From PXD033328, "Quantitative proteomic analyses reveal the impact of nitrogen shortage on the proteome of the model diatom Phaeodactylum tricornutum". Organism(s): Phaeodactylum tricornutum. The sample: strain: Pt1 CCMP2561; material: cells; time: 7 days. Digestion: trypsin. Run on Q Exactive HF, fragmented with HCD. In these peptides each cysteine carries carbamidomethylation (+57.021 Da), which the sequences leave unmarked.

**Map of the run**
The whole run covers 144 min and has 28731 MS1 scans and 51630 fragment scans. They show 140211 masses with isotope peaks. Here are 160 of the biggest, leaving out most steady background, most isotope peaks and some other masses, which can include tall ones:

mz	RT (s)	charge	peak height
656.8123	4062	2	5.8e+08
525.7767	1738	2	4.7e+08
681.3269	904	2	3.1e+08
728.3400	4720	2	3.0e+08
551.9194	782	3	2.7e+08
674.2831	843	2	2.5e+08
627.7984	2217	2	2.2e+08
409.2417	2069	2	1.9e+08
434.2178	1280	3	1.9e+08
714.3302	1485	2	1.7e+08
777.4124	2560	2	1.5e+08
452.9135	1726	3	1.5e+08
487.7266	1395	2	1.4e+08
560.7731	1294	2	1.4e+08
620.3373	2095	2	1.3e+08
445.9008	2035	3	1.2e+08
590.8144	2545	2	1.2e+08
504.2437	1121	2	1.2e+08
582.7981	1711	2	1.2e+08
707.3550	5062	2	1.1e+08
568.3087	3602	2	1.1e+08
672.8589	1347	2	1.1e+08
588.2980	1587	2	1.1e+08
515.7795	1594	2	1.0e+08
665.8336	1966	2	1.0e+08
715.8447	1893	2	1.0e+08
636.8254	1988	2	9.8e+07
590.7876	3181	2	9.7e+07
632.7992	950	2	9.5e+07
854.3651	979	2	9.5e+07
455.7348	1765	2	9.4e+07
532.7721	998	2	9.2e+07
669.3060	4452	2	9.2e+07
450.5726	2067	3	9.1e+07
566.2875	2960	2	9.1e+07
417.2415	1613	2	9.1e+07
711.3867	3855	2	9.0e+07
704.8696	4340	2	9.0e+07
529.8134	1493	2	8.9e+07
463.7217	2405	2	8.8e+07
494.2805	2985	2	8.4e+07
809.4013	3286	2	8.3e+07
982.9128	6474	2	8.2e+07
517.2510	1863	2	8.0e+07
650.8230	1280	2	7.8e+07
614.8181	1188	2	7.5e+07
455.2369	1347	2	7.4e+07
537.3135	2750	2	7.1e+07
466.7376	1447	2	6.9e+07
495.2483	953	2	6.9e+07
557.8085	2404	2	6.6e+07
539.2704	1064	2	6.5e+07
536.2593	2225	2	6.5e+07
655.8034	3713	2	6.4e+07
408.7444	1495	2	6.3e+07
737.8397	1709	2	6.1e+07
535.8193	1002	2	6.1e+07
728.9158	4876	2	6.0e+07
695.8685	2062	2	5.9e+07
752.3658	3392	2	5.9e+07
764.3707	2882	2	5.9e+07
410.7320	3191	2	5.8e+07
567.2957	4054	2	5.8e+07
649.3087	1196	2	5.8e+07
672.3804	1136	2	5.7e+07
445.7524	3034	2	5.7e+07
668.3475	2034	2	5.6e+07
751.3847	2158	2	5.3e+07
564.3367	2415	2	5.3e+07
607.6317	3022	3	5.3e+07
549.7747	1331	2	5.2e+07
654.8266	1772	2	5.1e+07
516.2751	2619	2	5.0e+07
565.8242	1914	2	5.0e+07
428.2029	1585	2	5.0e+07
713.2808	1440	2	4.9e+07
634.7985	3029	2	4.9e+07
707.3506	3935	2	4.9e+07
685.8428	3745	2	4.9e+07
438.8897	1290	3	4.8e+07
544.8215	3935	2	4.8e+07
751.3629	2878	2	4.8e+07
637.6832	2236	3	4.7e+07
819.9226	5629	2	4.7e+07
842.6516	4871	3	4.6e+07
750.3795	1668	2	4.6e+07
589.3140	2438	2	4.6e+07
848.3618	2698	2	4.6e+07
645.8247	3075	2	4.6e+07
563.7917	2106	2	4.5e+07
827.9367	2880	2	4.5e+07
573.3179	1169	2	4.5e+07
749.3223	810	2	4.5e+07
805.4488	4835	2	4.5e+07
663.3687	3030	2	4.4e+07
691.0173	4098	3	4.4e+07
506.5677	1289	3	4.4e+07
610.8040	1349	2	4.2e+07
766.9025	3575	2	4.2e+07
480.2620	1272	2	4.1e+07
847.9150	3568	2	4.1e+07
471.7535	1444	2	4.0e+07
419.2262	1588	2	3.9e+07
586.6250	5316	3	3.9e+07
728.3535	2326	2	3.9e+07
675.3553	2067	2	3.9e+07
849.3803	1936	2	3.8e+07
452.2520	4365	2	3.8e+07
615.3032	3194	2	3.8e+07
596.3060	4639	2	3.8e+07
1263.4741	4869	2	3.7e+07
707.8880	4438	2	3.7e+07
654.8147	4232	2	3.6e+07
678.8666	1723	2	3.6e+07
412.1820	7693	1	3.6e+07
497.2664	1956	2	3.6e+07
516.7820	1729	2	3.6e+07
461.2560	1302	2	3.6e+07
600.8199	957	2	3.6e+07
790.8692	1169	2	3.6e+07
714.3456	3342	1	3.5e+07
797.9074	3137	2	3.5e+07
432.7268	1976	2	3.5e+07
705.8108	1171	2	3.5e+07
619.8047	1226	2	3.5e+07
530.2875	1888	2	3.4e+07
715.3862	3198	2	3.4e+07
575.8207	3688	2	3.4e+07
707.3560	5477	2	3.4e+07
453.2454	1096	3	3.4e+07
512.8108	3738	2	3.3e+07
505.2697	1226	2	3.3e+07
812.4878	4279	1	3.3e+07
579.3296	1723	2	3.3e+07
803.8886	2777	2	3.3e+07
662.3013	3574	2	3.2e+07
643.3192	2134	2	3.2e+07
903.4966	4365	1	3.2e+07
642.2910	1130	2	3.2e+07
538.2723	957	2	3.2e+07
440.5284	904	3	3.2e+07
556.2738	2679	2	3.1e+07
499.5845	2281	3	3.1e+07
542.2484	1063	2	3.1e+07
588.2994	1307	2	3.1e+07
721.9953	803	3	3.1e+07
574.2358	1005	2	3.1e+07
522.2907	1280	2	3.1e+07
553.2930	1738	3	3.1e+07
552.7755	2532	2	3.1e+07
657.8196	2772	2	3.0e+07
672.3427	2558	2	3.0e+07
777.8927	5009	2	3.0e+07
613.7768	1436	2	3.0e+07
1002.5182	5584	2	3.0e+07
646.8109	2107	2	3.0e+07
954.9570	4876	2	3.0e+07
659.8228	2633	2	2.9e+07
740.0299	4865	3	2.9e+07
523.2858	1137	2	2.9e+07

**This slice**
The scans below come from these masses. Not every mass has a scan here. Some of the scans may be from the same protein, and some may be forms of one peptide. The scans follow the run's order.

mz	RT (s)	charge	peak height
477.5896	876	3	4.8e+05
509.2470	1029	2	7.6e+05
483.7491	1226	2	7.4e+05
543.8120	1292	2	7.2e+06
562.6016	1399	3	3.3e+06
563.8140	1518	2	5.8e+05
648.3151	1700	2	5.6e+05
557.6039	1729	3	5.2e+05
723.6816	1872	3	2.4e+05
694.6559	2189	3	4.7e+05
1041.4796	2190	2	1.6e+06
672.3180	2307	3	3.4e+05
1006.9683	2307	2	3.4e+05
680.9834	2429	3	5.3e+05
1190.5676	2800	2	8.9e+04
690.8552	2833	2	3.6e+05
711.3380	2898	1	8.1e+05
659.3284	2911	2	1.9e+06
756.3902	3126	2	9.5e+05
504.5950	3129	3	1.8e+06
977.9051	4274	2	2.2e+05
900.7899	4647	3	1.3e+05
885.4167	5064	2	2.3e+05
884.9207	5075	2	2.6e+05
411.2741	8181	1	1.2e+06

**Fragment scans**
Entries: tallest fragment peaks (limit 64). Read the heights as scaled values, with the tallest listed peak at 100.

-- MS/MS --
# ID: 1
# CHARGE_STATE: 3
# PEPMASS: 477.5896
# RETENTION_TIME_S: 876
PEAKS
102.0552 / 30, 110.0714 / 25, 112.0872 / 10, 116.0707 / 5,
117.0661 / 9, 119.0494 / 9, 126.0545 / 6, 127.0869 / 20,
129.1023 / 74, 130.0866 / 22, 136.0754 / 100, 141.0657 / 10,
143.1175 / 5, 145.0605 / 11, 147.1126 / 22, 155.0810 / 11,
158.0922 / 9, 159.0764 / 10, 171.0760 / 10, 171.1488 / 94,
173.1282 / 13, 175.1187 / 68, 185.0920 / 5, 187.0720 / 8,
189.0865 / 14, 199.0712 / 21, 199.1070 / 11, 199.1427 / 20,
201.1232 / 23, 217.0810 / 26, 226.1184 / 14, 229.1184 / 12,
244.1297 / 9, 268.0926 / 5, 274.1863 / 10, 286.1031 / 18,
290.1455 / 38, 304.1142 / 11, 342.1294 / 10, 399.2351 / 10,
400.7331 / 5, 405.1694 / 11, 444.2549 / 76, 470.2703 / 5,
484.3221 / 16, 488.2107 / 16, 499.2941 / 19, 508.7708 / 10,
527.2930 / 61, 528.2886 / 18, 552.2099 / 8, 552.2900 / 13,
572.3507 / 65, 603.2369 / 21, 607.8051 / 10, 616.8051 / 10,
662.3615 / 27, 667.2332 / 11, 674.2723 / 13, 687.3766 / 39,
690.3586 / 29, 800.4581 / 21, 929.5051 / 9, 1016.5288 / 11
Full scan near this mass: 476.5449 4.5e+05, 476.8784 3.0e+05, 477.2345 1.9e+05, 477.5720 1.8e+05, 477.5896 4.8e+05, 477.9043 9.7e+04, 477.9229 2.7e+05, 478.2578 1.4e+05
Explained peaks:
mz,ion
175.1187,y(1)
444.2549,y(4)
572.3507,y(5)
687.3766,y(6)
800.4581,y(7)
400.7331,y(7)++
929.5051,y(8)
1016.5288,y(9)
508.7708,y(9)++
552.2900,y(10)++
616.8051,y(11)++
199.1427,b(2)
158.0922,y(1)-NH3
607.8051,y(11)-H2O++
171.1488,a(2)
286.1031,ESS-H2O internal
304.1142,ESS internal
102.0552,imm(E)
112.0872,imm(R-NH3)
Peptide: VVESSELDKPATR (99%)
Source protein: Uncharacterized protein (PTTT1_LOCUS11436, A0A8J9X204)

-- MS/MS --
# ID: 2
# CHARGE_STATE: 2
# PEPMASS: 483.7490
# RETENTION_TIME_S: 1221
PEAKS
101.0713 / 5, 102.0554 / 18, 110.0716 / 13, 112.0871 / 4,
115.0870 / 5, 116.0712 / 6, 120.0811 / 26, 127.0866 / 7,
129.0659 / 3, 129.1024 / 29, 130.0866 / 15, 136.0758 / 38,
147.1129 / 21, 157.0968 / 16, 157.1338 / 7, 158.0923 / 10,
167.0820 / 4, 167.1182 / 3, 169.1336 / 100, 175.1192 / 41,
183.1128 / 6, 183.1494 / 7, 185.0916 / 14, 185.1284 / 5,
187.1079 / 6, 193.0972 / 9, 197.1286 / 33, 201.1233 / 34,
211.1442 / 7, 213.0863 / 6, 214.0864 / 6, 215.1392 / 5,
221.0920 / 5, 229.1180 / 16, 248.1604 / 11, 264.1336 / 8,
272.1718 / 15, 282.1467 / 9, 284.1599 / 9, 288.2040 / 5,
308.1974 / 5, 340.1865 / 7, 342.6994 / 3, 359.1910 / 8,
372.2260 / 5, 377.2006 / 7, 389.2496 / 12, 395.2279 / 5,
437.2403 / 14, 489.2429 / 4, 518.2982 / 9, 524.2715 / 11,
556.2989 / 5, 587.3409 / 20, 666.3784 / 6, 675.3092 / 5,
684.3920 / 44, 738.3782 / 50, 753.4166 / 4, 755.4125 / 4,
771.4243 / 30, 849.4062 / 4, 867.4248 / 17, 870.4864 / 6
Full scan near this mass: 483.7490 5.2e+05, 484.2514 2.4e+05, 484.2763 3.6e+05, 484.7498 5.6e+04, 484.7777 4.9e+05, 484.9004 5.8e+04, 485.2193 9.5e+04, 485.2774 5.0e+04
Explained peaks:
mz,ion
175.1192,y(1)
288.2040,y(2)
389.2496,y(3)
518.2982,y(4)
738.3782,y(6)
867.4248,y(7)
229.1180,b(2)
158.0923,y(1)-NH3
372.2260,y(3)-NH3
849.4062,y(7)-H2O
201.1233,a(2)
102.0554,imm(E)
112.0871,imm(R-NH3)
136.0758,imm(Y)
Peptide: VEGYETIR (99%)
Source protein: Uncharacterized protein (PHATRDRAFT_44386, B7FTX5)

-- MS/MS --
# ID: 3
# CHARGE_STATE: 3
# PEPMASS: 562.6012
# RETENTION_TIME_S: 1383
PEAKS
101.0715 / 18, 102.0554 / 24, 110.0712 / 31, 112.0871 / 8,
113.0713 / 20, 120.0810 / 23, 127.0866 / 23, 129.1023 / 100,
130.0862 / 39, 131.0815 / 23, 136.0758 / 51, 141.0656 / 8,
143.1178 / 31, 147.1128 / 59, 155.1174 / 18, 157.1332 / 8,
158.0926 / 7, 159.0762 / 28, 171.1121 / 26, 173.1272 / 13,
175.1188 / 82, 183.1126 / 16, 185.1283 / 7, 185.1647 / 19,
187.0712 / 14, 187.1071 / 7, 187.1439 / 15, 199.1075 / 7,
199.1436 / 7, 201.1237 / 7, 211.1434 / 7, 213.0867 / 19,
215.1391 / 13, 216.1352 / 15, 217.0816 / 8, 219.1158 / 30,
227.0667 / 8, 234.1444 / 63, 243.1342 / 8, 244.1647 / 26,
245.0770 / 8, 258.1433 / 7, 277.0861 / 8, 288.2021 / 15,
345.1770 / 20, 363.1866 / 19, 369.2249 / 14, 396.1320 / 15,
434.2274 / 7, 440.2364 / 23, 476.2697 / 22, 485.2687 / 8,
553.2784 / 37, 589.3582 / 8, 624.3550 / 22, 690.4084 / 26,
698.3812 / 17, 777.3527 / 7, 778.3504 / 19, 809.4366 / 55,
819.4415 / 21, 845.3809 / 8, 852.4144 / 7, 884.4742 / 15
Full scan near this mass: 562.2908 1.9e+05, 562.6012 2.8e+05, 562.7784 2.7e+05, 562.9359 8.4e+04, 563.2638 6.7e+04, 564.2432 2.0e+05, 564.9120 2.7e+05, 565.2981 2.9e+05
Explained peaks:
mz,ion
175.1188,y(1)
440.2364,y(3)
624.3550,y(5)
809.4366,y(8)
158.0926,y(1)-NH3
183.1126,b(2)-CH4SO
219.1158,a(2)
101.0715,imm(Q)
102.0554,imm(E)
110.0712,imm(H)
112.0871,imm(R-NH3)
Peptide: M[+15.9949]VEADDSLGGAAIQHR (90%)
Source protein: Gelosin/severin like protein (GEL3, B7FUJ2)

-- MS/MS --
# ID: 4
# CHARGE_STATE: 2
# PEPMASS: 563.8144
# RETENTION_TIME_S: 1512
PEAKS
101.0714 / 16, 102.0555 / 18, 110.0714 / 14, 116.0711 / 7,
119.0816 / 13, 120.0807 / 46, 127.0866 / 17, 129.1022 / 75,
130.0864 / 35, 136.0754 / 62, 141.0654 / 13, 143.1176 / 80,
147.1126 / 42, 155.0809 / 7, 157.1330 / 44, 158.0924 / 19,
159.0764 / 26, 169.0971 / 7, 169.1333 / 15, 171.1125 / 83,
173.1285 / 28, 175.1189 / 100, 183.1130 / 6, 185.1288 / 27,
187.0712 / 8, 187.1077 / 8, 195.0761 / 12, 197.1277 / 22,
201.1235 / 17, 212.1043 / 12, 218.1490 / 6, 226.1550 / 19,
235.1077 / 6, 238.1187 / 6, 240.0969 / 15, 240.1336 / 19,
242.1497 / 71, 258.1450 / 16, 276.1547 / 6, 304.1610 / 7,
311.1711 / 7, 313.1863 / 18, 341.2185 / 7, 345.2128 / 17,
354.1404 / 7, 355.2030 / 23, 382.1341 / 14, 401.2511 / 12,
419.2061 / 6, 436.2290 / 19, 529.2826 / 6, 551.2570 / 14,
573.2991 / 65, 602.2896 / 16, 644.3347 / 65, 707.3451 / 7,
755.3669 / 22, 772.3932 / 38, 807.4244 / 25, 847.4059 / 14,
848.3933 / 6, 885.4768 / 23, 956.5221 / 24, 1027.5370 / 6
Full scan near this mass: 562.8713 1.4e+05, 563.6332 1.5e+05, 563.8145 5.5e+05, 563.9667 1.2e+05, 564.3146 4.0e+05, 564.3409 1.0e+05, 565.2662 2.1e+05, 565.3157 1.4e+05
Explained peaks:
mz,ion
175.1189,y(1)
573.2991,y(5)
644.3347,y(6)
772.3932,y(7)
885.4768,y(8)
956.5221,y(9)
171.1125,b(2)
242.1497,b(3)
158.0924,y(1)-NH3
755.3669,y(7)-NH3
143.1176,a(2)
313.1863,ALQ internal
101.0714,imm(Q)
Peptide: VAALQAPVSDR (99%)
Source protein: DUF1749-domain-containing protein (PTTT1_LOCUS32450, A0A8J9SZT6)

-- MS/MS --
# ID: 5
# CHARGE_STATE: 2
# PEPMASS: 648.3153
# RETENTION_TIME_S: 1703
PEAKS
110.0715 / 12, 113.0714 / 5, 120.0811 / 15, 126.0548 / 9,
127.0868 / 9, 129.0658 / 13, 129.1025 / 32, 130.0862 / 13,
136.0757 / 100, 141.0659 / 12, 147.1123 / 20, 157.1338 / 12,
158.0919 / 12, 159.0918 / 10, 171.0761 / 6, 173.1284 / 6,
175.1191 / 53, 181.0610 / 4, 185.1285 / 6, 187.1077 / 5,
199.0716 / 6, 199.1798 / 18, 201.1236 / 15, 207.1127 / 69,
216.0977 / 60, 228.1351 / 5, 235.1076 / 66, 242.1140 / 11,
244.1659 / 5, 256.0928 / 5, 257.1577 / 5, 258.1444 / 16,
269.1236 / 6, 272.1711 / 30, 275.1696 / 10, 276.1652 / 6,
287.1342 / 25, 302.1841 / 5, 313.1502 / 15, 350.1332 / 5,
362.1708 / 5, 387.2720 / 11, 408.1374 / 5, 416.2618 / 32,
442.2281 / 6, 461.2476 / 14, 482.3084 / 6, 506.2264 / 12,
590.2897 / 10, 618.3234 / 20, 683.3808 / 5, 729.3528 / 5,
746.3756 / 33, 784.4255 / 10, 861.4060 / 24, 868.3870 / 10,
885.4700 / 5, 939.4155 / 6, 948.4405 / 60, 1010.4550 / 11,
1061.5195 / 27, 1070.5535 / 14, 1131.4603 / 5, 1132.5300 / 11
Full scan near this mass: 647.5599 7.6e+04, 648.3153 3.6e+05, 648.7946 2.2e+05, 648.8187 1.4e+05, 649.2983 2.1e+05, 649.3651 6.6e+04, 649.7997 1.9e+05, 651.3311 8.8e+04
Explained peaks:
mz,ion
175.1191,y(1)
416.2618,y(3)
618.3234,y(5)
746.3756,y(6)
861.4060,y(7)
948.4405,y(8)
1061.5195,y(9)
235.1076,b(2)
158.0919,y(1)-NH3
729.3528,y(6)-NH3
207.1127,a(2)
157.1338,AL-CO internal
173.1284,LS-CO internal
185.1285,AL internal
201.1236,LS internal
216.0977,QS internal
136.0757,imm(Y)
Peptide: YALSDQSDQLR (99%)
Source protein: Signal peptidase complex subunit 3 (PHATR_18533, B5Y4T0)

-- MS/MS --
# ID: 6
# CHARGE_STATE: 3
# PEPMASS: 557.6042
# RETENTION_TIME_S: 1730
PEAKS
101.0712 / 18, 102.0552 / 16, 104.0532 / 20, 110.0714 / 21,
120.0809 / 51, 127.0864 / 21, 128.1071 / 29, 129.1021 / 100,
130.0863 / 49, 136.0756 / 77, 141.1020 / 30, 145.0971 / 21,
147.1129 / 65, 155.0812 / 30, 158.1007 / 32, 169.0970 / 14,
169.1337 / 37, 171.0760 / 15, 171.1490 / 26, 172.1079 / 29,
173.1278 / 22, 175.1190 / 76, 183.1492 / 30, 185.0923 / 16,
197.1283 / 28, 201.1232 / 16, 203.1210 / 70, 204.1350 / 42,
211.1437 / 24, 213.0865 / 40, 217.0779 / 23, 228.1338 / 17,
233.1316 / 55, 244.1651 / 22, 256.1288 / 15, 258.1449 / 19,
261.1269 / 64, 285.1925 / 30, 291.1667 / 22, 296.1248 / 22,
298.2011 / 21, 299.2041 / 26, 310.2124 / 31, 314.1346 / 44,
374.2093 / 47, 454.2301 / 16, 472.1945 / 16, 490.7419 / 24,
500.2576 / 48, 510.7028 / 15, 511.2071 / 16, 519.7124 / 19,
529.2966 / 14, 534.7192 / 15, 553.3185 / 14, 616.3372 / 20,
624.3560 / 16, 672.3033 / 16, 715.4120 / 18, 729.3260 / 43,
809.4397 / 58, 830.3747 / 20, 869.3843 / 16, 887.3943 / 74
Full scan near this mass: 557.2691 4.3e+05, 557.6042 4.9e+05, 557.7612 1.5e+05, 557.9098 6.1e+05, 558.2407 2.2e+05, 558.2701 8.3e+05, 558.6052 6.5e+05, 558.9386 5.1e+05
Explained peaks:
mz,ion
175.1190,y(1)
553.3185,y(4)
624.3560,y(5)
809.4397,y(8)
203.1210,a(2)
101.0712,imm(Q)
102.0552,imm(E)
104.0532,imm(M)
110.0714,imm(H)
Peptide: MVEADDSLGGAAIQHR as its M+1 isotope (70%)
Source protein: Gelosin/severin like protein (GEL3, B7FUJ2), if the peptide is right

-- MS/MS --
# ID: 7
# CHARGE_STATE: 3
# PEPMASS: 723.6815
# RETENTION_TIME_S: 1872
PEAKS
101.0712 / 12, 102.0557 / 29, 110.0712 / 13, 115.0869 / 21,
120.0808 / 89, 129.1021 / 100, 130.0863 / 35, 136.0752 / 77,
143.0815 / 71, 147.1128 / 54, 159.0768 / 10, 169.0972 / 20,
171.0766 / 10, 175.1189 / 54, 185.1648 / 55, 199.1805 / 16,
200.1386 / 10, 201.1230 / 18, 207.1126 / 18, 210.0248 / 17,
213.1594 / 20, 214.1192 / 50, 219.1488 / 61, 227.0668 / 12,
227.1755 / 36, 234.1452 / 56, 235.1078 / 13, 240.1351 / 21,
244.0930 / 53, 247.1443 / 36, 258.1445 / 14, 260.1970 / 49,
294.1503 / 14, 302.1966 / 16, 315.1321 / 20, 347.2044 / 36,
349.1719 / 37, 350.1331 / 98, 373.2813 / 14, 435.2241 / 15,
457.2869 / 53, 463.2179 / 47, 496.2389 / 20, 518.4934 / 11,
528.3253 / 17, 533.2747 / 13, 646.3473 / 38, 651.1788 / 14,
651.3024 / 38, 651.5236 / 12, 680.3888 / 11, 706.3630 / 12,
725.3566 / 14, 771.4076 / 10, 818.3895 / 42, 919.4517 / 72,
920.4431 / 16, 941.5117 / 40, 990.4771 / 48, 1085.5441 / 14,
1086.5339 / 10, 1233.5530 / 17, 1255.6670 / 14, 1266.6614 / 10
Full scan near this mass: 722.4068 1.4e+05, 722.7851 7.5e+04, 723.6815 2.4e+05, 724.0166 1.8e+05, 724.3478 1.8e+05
Explained peaks:
mz,ion
147.1128,y(1)
457.2869,y(4)
528.3253,y(5)
771.4076,y(7)
941.5117,y(9)
1255.6670,y(11)
143.0815,b(2)
214.1192,b(3)
129.1021,y(1)-H2O
130.0863,y(1)-NH3
115.0869,a(2)
101.0712,imm(Q)
102.0557,imm(E)
Peptide: AAAAENEEQWQGLNEAPGRK (90%)
Source protein: Gelosin/severin like protein (GEL3, B7FUJ2)

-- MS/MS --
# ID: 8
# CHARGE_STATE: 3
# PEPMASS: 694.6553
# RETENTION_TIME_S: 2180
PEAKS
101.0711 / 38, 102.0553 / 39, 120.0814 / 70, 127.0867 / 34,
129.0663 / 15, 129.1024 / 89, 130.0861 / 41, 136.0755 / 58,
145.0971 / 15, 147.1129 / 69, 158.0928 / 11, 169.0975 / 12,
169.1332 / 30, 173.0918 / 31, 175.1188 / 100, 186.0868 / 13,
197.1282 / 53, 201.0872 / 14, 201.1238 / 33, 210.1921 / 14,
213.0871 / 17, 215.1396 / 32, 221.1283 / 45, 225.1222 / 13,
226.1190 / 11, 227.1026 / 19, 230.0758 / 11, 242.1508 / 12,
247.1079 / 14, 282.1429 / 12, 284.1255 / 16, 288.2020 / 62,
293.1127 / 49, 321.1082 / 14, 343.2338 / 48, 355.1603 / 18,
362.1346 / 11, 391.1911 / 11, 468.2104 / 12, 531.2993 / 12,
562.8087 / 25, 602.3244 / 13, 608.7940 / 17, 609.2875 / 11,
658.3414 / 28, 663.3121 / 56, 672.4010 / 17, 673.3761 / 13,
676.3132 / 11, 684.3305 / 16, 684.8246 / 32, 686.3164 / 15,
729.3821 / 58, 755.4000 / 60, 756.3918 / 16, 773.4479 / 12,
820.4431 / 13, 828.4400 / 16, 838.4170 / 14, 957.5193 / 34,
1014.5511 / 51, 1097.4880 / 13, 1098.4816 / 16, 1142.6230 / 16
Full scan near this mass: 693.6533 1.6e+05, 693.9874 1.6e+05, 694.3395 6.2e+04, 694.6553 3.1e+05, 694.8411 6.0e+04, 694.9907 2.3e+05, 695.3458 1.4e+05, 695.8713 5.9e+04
Explained peaks:
mz,ion
147.1129,y(1)
343.2338,y(3)
658.3414,y(6)
729.3821,y(7)
828.4400,y(8)
201.1238,b(2)
129.1024,y(1)-H2O
130.0861,y(1)-NH3
101.0711,imm(Q)
102.0553,imm(E)
Peptide: LSDNPDEEPEQVAEGEPVK (90%)
Source protein: Gelosin/severin like protein (GEL3, B7FUJ2)

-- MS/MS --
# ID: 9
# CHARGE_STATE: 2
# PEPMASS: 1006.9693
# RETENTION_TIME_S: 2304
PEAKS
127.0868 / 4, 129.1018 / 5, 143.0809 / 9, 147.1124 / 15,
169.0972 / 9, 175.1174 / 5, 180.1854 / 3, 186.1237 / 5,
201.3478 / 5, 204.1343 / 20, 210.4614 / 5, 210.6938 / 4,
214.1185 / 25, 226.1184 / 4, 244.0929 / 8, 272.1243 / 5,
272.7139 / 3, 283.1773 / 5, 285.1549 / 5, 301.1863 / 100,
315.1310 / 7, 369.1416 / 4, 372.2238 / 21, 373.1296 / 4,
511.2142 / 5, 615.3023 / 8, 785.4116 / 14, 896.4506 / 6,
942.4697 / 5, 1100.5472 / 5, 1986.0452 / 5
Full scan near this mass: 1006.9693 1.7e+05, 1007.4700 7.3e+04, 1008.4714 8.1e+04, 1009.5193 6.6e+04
Explained peaks:
mz,ion
147.1124,y(1)
204.1343,y(2)
301.1863,y(3)
372.2238,y(4)
615.3023,y(6)
785.4116,y(8)
143.0809,b(2)
214.1185,b(3)
285.1549,b(4)
129.1018,y(1)-H2O
283.1773,y(3)-H2O
896.4506,y(9)-NH3
511.2142,b(6)-NH3
186.1237,a(3)
169.0972,AP internal
226.1184,APG internal
244.0929,EN internal
272.1243,AAE internal
315.1310,AEN internal
Peptide: AAAAENEEQWQGLNEAPGK (99%)
Source protein: a variant or close relative of Gelosin/severin like protein (GEL3, B7FUJ2)

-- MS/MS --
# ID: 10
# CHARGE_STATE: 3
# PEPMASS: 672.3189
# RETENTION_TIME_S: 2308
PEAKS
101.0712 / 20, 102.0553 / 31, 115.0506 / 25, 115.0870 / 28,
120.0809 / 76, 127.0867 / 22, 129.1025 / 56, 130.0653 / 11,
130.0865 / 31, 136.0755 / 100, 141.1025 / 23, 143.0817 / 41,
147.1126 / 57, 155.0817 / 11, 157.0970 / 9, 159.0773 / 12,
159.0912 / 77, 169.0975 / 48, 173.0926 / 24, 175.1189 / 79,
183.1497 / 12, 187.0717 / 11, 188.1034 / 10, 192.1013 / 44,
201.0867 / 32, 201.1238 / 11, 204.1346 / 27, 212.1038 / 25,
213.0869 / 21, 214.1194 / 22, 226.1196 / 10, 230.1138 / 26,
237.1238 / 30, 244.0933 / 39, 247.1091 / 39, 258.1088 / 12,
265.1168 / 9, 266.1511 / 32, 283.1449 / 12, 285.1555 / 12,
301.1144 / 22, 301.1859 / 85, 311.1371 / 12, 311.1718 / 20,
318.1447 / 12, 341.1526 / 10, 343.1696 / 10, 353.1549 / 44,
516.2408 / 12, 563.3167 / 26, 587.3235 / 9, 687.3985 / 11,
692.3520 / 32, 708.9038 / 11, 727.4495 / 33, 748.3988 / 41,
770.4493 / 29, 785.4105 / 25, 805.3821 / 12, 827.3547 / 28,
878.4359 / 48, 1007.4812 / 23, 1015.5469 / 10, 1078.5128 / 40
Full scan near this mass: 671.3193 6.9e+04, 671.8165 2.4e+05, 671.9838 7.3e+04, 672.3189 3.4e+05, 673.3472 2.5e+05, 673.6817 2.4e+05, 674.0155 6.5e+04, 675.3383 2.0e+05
Explained peaks:
mz,ion
147.1126,y(1)
204.1346,y(2)
301.1859,y(3)
785.4105,y(8)
143.0817,b(2)
214.1194,b(3)
285.1555,b(4)
129.1025,y(1)-H2O
130.0865,y(1)-NH3
115.0870,a(2)
226.1196,APG internal
101.0712,imm(Q)
102.0553,imm(E)
159.0912,imm(W)
Peptide: AAAAENEEQWQGLNEAPGK as its M+2 isotope (85%)
Source protein: a variant or close relative of Gelosin/severin like protein (GEL3, B7FUJ2)

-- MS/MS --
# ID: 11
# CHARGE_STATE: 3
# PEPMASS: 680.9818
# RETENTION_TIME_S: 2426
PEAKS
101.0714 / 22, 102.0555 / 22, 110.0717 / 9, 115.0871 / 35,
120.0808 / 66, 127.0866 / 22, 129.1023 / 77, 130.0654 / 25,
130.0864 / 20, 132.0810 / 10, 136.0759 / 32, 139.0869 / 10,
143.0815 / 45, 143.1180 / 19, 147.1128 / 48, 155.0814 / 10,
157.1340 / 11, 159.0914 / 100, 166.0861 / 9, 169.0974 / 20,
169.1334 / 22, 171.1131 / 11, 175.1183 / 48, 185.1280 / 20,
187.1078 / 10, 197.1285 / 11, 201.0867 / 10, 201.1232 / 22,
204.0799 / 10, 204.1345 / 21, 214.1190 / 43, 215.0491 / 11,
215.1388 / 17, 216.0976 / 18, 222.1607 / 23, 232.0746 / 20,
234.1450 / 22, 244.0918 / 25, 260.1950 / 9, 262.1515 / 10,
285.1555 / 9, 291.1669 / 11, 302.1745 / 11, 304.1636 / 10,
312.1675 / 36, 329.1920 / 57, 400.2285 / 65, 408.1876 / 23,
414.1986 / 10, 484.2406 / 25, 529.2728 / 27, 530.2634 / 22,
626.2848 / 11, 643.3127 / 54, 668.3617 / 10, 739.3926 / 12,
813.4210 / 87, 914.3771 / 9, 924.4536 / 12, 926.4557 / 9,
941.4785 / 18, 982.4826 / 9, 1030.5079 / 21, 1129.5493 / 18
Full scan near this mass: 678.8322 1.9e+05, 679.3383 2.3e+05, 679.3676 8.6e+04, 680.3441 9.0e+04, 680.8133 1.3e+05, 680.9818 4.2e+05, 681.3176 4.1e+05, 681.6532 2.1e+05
Relative to scan 7, the neutral mass is about 128.10 Da lighter. The peaks in common include scan 7's b(2) and b(3). Shifted by that mass: scan 7's y(4) to 329.1920 (y(3) here), y(5) to 400.2285 (y(4) here), y(7) to 643.3127 (y(6) here), y(9) to 813.4210 (y(8) here).
Explained peaks:
mz,ion
175.1183,y(1)
329.1920,y(3)
400.2285,y(4)
529.2728,y(5)
643.3127,y(6)
813.4210,y(8)
941.4785,y(9)
143.0815,b(2)
214.1190,b(3)
285.1555,b(4)
414.1986,b(5)
914.3771,b(9)
312.1675,y(3)-NH3
626.2848,y(6)-NH3
924.4536,y(9)-NH3
115.0871,a(2)
127.0866,PG-CO internal
143.1180,GL-CO internal
155.0814,PG internal
169.0974,AP internal
171.1131,GL internal
201.0867,AE internal
216.0976,EN-CO internal
244.0918,EN internal
101.0714,imm(Q)
102.0555,imm(E)
159.0914,imm(W)
Peptide: AAAAENEEQWQGLNEAPGR (99%)
Source protein: Gelosin/severin like protein (GEL3, B7FUJ2)

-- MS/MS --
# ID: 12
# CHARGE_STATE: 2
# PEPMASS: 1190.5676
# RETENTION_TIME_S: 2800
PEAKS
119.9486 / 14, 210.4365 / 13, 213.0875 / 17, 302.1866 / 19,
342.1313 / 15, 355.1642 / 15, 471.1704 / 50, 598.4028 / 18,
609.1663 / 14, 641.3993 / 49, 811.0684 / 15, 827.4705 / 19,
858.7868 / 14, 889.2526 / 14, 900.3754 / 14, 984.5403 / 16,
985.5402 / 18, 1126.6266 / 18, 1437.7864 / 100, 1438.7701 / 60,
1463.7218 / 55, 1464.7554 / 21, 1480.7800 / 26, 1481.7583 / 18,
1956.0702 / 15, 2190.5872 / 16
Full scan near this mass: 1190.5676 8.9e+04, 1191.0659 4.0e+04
Explained peaks:
mz,ion
641.3993,y(5)
827.4705,y(7)
1126.6266,y(10)
1480.7800,y(13)
900.3754,b(8)
1463.7218,y(13)-NH3
342.1313,PDE internal
355.1642,PEQ internal
471.1704,PDEE internal
Peptide: LSDNPDEEPEQVAEGEPVK[+43.0058]VR (30%)
Source protein: Gelosin/severin like protein (GEL3, B7FUJ2), if the peptide is right

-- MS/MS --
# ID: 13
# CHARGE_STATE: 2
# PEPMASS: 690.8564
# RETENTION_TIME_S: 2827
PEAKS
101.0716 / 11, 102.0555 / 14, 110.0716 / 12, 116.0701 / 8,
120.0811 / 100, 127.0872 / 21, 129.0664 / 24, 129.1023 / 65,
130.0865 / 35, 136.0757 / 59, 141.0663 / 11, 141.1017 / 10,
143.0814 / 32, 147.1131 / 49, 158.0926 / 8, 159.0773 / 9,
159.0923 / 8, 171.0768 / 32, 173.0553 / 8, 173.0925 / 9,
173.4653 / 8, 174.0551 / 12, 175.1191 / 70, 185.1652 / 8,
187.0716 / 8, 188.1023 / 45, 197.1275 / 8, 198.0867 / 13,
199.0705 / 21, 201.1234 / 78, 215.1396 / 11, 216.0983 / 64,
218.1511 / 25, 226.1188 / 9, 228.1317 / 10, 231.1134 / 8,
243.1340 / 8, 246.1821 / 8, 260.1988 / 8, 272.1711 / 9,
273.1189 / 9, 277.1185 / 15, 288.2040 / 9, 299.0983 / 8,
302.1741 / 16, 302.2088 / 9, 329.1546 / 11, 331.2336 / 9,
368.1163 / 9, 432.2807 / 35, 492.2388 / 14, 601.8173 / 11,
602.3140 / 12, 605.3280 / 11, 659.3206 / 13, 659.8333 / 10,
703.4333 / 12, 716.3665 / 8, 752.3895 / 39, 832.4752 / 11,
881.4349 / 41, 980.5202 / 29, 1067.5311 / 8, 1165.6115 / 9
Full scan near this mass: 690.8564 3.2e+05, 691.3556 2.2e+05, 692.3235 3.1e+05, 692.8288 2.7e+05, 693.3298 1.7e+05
Explained peaks:
mz,ion
147.1131,y(1)
218.1511,y(2)
331.2336,y(3)
432.2807,y(4)
703.4333,y(7)
832.4752,y(8)
1165.6115,y(11)
216.0983,b(2)
273.1189,b(3)
129.1023,y(1)-H2O
130.0865,y(1)-NH3
201.1234,y(2)-NH3
198.0867,b(2)-H2O
199.0705,b(2)-NH3
188.1023,a(2)
102.0555,imm(E)
120.0811,imm(F)
Peptide: NTGEFEATVTLAK (99%)
Source protein: 50S ribosomal protein L9, chloroplastic (PHATRDRAFT_47449, B7G3E8)

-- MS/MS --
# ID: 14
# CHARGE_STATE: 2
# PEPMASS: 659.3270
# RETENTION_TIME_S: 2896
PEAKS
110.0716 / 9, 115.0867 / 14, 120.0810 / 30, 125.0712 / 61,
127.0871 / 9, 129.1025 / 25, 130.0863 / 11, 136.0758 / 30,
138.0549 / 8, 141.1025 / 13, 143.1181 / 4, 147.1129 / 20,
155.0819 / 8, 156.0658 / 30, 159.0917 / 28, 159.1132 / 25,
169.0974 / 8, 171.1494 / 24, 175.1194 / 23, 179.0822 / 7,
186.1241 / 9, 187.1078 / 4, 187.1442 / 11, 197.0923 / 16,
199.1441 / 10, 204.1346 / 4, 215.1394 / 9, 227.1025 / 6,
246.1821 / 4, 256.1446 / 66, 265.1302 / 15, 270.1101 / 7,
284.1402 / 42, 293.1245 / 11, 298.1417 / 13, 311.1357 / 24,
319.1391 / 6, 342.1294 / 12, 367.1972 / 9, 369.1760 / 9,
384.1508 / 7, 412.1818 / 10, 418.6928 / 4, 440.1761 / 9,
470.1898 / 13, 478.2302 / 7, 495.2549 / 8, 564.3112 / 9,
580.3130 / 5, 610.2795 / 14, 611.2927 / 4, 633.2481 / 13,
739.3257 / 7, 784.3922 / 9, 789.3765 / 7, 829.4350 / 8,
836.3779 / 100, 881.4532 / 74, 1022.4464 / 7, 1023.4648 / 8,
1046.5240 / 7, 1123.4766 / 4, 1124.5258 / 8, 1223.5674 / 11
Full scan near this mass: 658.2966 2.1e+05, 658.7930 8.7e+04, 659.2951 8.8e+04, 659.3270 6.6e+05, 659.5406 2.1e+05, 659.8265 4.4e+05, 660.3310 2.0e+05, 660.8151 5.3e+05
Explained peaks:
mz,ion
147.1129,y(1)
204.1346,y(2)
367.1972,y(3)
495.2549,y(4)
610.2795,y(5)
739.3257,y(6)
836.3779,y(7)
418.6928,y(7)++
199.1441,b(2)
129.1025,y(1)-H2O
130.0863,y(1)-NH3
186.1241,y(2)-H2O
187.1078,y(2)-NH3
478.2302,y(4)-NH3
171.1494,a(2)
342.1294,PED internal
470.1898,PEDQ internal
633.2481,PEDQY internal
136.0758,imm(Y)
159.0917,imm(W)
Peptide: VVPWPEDQYGK (99%)
Source protein: Gelosin/severin like protein (GEL3, B7FUJ2)

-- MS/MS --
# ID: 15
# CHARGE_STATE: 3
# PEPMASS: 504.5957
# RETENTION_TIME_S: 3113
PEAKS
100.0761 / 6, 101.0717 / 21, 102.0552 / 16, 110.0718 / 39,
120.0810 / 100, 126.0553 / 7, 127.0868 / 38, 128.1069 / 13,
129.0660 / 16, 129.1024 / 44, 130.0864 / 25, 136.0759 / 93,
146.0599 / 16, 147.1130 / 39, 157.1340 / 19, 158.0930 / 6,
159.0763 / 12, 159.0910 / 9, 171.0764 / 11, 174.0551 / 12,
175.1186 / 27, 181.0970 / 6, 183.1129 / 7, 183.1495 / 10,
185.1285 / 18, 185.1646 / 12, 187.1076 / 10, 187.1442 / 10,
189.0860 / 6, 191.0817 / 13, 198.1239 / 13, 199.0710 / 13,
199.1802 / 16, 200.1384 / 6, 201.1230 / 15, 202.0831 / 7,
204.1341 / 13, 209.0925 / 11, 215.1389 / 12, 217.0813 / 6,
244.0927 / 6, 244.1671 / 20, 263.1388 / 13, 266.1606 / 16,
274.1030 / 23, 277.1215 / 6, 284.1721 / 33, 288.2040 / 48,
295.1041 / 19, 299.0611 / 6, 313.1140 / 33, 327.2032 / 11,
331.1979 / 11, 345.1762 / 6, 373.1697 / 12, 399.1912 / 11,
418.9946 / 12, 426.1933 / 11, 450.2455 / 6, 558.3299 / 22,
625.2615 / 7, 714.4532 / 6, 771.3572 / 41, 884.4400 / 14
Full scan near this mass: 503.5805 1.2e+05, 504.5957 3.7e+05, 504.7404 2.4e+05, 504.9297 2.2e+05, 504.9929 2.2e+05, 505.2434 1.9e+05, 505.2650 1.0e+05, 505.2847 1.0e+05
Explained peaks:
mz,ion
147.1130,y(1)
284.1721,y(2)
399.1912,y(3)
771.3572,y(7)
884.4400,y(8)
217.0813,b(2)
129.1024,y(1)-H2O
130.0864,y(1)-NH3
266.1606,y(2)-H2O
199.0710,b(2)-H2O
313.1140,b(3)-H2O
426.1933,b(4)-H2O
102.0552,a(1)
189.0860,a(2)
373.1697,IGSD internal
110.0718,imm(H)
Peptide: ESNLALIGSDLDHK (90%)
Source protein: Gelosin/severin like protein (GEL3, B7FUJ2)

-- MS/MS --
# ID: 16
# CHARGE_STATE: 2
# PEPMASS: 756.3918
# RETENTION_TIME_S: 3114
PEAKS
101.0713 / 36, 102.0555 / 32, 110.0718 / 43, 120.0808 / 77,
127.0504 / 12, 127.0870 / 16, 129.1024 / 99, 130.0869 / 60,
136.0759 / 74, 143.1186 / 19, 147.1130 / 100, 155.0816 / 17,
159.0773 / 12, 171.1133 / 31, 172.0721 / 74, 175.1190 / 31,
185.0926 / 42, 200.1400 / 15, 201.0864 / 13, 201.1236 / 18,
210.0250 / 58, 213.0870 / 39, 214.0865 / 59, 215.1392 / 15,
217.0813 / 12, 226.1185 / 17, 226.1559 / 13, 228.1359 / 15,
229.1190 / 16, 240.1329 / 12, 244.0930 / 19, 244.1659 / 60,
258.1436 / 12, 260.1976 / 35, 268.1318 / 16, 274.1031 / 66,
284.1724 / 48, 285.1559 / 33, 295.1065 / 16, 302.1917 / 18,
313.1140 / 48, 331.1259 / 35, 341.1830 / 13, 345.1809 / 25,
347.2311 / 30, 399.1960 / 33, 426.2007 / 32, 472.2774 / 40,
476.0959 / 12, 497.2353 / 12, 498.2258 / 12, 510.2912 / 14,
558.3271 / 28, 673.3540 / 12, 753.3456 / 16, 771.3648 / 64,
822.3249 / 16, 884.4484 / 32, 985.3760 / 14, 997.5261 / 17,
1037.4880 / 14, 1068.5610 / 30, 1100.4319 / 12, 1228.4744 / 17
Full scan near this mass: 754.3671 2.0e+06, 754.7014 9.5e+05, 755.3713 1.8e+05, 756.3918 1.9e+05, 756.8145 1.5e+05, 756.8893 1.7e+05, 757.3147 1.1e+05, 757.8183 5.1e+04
The same neutral mass as scan 15, at another charge and at about the same time. Shared peaks include that scan's b(2), y(1), y(2), y(3), y(7) and y(8).
Explained peaks:
mz,ion
147.1130,y(1)
284.1724,y(2)
399.1960,y(3)
771.3648,y(7)
884.4484,y(8)
997.5261,y(9)
1068.5610,y(10)
217.0813,b(2)
331.1259,b(3)
129.1024,y(1)-H2O
130.0869,y(1)-NH3
753.3456,y(7)-H2O
313.1140,b(3)-H2O
426.2007,b(4)-H2O
497.2353,b(5)-H2O
498.2258,b(5)-NH3
102.0555,a(1)
240.1329,IGS-H2O internal
258.1436,IGS internal
110.0718,imm(H)
Peptide: ESNLALIGSDLDHK (99%)
Source protein: Gelosin/severin like protein (GEL3, B7FUJ2)

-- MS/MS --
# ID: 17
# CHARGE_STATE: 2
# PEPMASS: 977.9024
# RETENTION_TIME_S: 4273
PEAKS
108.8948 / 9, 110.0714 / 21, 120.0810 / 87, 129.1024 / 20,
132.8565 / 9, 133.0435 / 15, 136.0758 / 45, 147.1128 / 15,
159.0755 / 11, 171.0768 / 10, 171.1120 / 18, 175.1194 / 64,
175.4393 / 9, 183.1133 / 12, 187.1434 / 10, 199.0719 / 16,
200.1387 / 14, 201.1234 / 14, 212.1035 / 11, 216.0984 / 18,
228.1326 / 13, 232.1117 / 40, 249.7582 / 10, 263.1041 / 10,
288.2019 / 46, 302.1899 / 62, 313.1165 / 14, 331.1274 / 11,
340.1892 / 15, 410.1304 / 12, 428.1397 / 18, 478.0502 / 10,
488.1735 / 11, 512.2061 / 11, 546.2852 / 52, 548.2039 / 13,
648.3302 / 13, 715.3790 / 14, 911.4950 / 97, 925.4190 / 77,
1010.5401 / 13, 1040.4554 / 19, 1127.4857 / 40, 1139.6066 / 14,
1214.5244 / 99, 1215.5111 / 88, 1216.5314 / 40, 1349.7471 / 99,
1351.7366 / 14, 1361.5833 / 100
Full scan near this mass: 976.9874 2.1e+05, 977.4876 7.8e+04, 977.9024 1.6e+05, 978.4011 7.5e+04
Explained peaks:
mz,ion
175.1194,y(1)
288.2019,y(2)
546.2852,y(4)
925.4190,y(7)
1040.4554,y(8)
1127.4857,y(9)
1214.5244,y(10)
1361.5833,y(11)
216.0984,b(3)
331.1274,b(4)
313.1165,b(4)-H2O
428.1397,b(5)-H2O
159.0755,GT internal
263.1041,DF internal
120.0810,imm(F)
136.0758,imm(Y)
Peptide: GGTDDFFSSDYTDEELR as its M+1 isotope (99%)
Source protein: DUF1749-domain-containing protein (PTTT1_LOCUS32450, A0A8J9SZT6)

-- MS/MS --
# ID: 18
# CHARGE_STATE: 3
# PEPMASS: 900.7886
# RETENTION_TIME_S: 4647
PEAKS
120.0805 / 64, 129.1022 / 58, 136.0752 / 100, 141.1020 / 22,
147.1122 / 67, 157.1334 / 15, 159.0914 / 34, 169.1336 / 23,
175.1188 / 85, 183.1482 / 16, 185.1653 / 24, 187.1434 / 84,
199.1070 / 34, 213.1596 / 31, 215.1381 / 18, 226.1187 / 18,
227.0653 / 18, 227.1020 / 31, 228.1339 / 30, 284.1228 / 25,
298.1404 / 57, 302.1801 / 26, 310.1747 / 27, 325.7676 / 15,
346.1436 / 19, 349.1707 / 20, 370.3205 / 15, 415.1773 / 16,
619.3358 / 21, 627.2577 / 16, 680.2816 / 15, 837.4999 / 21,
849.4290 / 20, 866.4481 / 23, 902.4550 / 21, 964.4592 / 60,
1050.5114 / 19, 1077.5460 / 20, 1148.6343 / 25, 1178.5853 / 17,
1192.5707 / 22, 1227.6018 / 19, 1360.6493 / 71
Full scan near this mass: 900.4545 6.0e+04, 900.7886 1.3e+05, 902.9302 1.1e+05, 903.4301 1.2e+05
Explained peaks:
mz,ion
175.1188,y(1)
619.3358,y(5)
310.1747,y(5)++
849.4290,y(7)
964.4592,y(8)
1077.5460,y(9)
1192.5707,y(10)
1360.6493,y(12)
213.1596,b(2)
185.1653,a(2)
284.1228,PAD internal
136.0752,imm(Y)
Peptide: VLVAYSGKDEYIPADLDTEELTTR as its M+2 isotope (90%)
Source protein: DUF1749-domain-containing protein (PTTT1_LOCUS32450, A0A8J9SZT6)

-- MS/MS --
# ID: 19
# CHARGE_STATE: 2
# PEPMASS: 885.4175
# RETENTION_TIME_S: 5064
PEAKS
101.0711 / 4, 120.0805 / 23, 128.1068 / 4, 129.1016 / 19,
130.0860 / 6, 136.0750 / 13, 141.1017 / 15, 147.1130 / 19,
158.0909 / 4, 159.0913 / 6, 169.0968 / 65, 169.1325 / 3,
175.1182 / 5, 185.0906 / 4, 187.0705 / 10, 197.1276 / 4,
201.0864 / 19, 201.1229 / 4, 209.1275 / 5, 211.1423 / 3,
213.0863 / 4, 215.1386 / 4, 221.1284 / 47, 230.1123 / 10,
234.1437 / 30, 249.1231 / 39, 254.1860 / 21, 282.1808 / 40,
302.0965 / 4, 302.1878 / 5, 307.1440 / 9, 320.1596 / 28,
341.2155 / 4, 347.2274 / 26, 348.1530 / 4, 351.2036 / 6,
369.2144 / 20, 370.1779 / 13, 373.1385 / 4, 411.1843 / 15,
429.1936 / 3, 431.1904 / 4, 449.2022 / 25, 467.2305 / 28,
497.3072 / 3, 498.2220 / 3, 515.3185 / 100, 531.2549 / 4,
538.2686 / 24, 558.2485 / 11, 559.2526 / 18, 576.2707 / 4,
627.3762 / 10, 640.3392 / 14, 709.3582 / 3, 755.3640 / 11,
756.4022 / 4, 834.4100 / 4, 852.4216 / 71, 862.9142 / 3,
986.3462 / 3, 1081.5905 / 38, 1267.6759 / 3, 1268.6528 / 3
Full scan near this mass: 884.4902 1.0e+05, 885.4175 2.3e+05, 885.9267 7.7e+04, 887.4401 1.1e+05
Explained peaks:
mz,ion
175.1182,y(1)
627.3762,y(5)
1081.5905,y(9)
1267.6759,y(10)
187.0705,b(2)
302.0965,b(3)
373.1385,b(4)
158.0909,y(1)-NH3
159.0913,imm(W)
Peptide: GEDAEWPVEEPLELR as its M+1 isotope (45%)
Source protein: Uncharacterized protein (PHATRDRAFT_45205, B7FWU2), if the peptide is right

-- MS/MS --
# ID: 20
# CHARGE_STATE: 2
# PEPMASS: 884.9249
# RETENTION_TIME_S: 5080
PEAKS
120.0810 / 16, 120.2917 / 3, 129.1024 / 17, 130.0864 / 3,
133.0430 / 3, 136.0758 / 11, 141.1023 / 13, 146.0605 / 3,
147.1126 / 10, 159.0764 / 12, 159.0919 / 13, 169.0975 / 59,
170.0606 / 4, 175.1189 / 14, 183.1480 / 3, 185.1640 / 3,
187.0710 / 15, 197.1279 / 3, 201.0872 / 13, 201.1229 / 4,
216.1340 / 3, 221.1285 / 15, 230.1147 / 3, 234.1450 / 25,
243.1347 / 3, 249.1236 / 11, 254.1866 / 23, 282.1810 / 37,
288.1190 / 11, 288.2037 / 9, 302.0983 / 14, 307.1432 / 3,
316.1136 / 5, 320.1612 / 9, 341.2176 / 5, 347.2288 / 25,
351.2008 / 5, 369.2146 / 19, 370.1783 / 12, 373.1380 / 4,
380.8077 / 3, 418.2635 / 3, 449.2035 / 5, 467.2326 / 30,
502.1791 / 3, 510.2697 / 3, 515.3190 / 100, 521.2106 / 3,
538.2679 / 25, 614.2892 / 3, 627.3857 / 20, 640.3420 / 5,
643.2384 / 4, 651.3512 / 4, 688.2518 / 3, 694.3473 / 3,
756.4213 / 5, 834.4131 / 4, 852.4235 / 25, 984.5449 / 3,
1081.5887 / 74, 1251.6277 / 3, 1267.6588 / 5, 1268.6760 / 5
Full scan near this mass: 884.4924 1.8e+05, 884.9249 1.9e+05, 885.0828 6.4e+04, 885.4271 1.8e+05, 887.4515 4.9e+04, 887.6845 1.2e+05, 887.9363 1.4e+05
Explained peaks:
mz,ion
175.1189,y(1)
288.2037,y(2)
627.3857,y(5)
756.4213,y(6)
984.5449,y(8)
1081.5887,y(9)
1267.6588,y(10)
187.0710,b(2)
302.0983,b(3)
373.1380,b(4)
502.1791,b(5)
688.2518,b(6)
159.0764,a(2)
316.1136,EDA internal
159.0919,imm(W)
Peptide: GEDAEWPVEEPLELR (99%)
Source protein: Uncharacterized protein (PHATRDRAFT_45205, B7FWU2)

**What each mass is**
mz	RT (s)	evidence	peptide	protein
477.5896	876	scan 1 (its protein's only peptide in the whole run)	VVESSELDKPATR	Uncharacterized protein (A0A8J9X204) (rests on one peptide)
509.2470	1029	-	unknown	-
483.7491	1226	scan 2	VEGYETIR	Uncharacterized protein (B7FTX5)
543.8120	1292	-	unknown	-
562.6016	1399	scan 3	M[+15.9949]VEADDSLGGAAIQHR	GEL3
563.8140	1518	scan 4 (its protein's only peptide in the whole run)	VAALQAPVSDR	DUF1749-domain-containing protein (A0A8J9SZT6) (rests on one peptide)
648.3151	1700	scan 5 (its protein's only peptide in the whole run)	YALSDQSDQLR	Signal peptidase complex subunit 3 (B5Y4T0) (rests on one peptide)
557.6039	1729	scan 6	MVEADDSLGGAAIQHR as its M+1 isotope (uncertain)	GEL3, if the peptide is right
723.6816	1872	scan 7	AAAAENEEQWQGLNEAPGRK	GEL3
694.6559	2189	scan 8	LSDNPDEEPEQVAEGEPVK	GEL3
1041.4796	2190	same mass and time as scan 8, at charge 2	LSDNPDEEPEQVAEGEPVK	GEL3
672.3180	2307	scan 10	AAAAENEEQWQGLNEAPGK as its M+2 isotope	a variant or close relative of GEL3
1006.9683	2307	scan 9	AAAAENEEQWQGLNEAPGK	a variant or close relative of GEL3
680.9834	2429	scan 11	AAAAENEEQWQGLNEAPGR	GEL3
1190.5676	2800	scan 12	LSDNPDEEPEQVAEGEPVK[+43.0058]VR (only a guess)	GEL3, if the peptide is right
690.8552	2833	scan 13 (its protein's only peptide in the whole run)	NTGEFEATVTLAK	50S ribosomal protein L9, chloroplastic (B7G3E8) (rests on one peptide)
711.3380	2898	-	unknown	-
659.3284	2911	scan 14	VVPWPEDQYGK	GEL3
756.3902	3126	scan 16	ESNLALIGSDLDHK	GEL3
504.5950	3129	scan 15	ESNLALIGSDLDHK	GEL3
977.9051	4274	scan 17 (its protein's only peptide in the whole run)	GGTDDFFSSDYTDEELR as its M+1 isotope	DUF1749-domain-containing protein (A0A8J9SZT6) (rests on one peptide)
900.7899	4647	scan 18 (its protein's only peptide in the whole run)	VLVAYSGKDEYIPADLDTEELTTR as its M+2 isotope	DUF1749-domain-containing protein (A0A8J9SZT6) (rests on one peptide)
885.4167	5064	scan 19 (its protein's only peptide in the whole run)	GEDAEWPVEEPLELR as its M+1 isotope (only a guess)	Uncharacterized protein (B7FWU2), if the peptide is right (rests on one peptide)
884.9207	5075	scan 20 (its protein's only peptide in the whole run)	GEDAEWPVEEPLELR	Uncharacterized protein (B7FWU2) (rests on one peptide)
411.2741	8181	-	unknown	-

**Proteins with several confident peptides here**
- Scans 3, 7, 8, 9, 10, 11, 14, 15 and 16: 7 peptides of Gelosin/severin like protein (GEL3, B7FUJ2) or of its close relatives. Scans 6 and 12 may belong here too.
- Scans 4, 17 and 18: 3 peptides of DUF1749-domain-containing protein (PTTT1_LOCUS32450, A0A8J9SZT6). These scans cover residues 161-171, 221-237 and 254-277 of its 330 residues.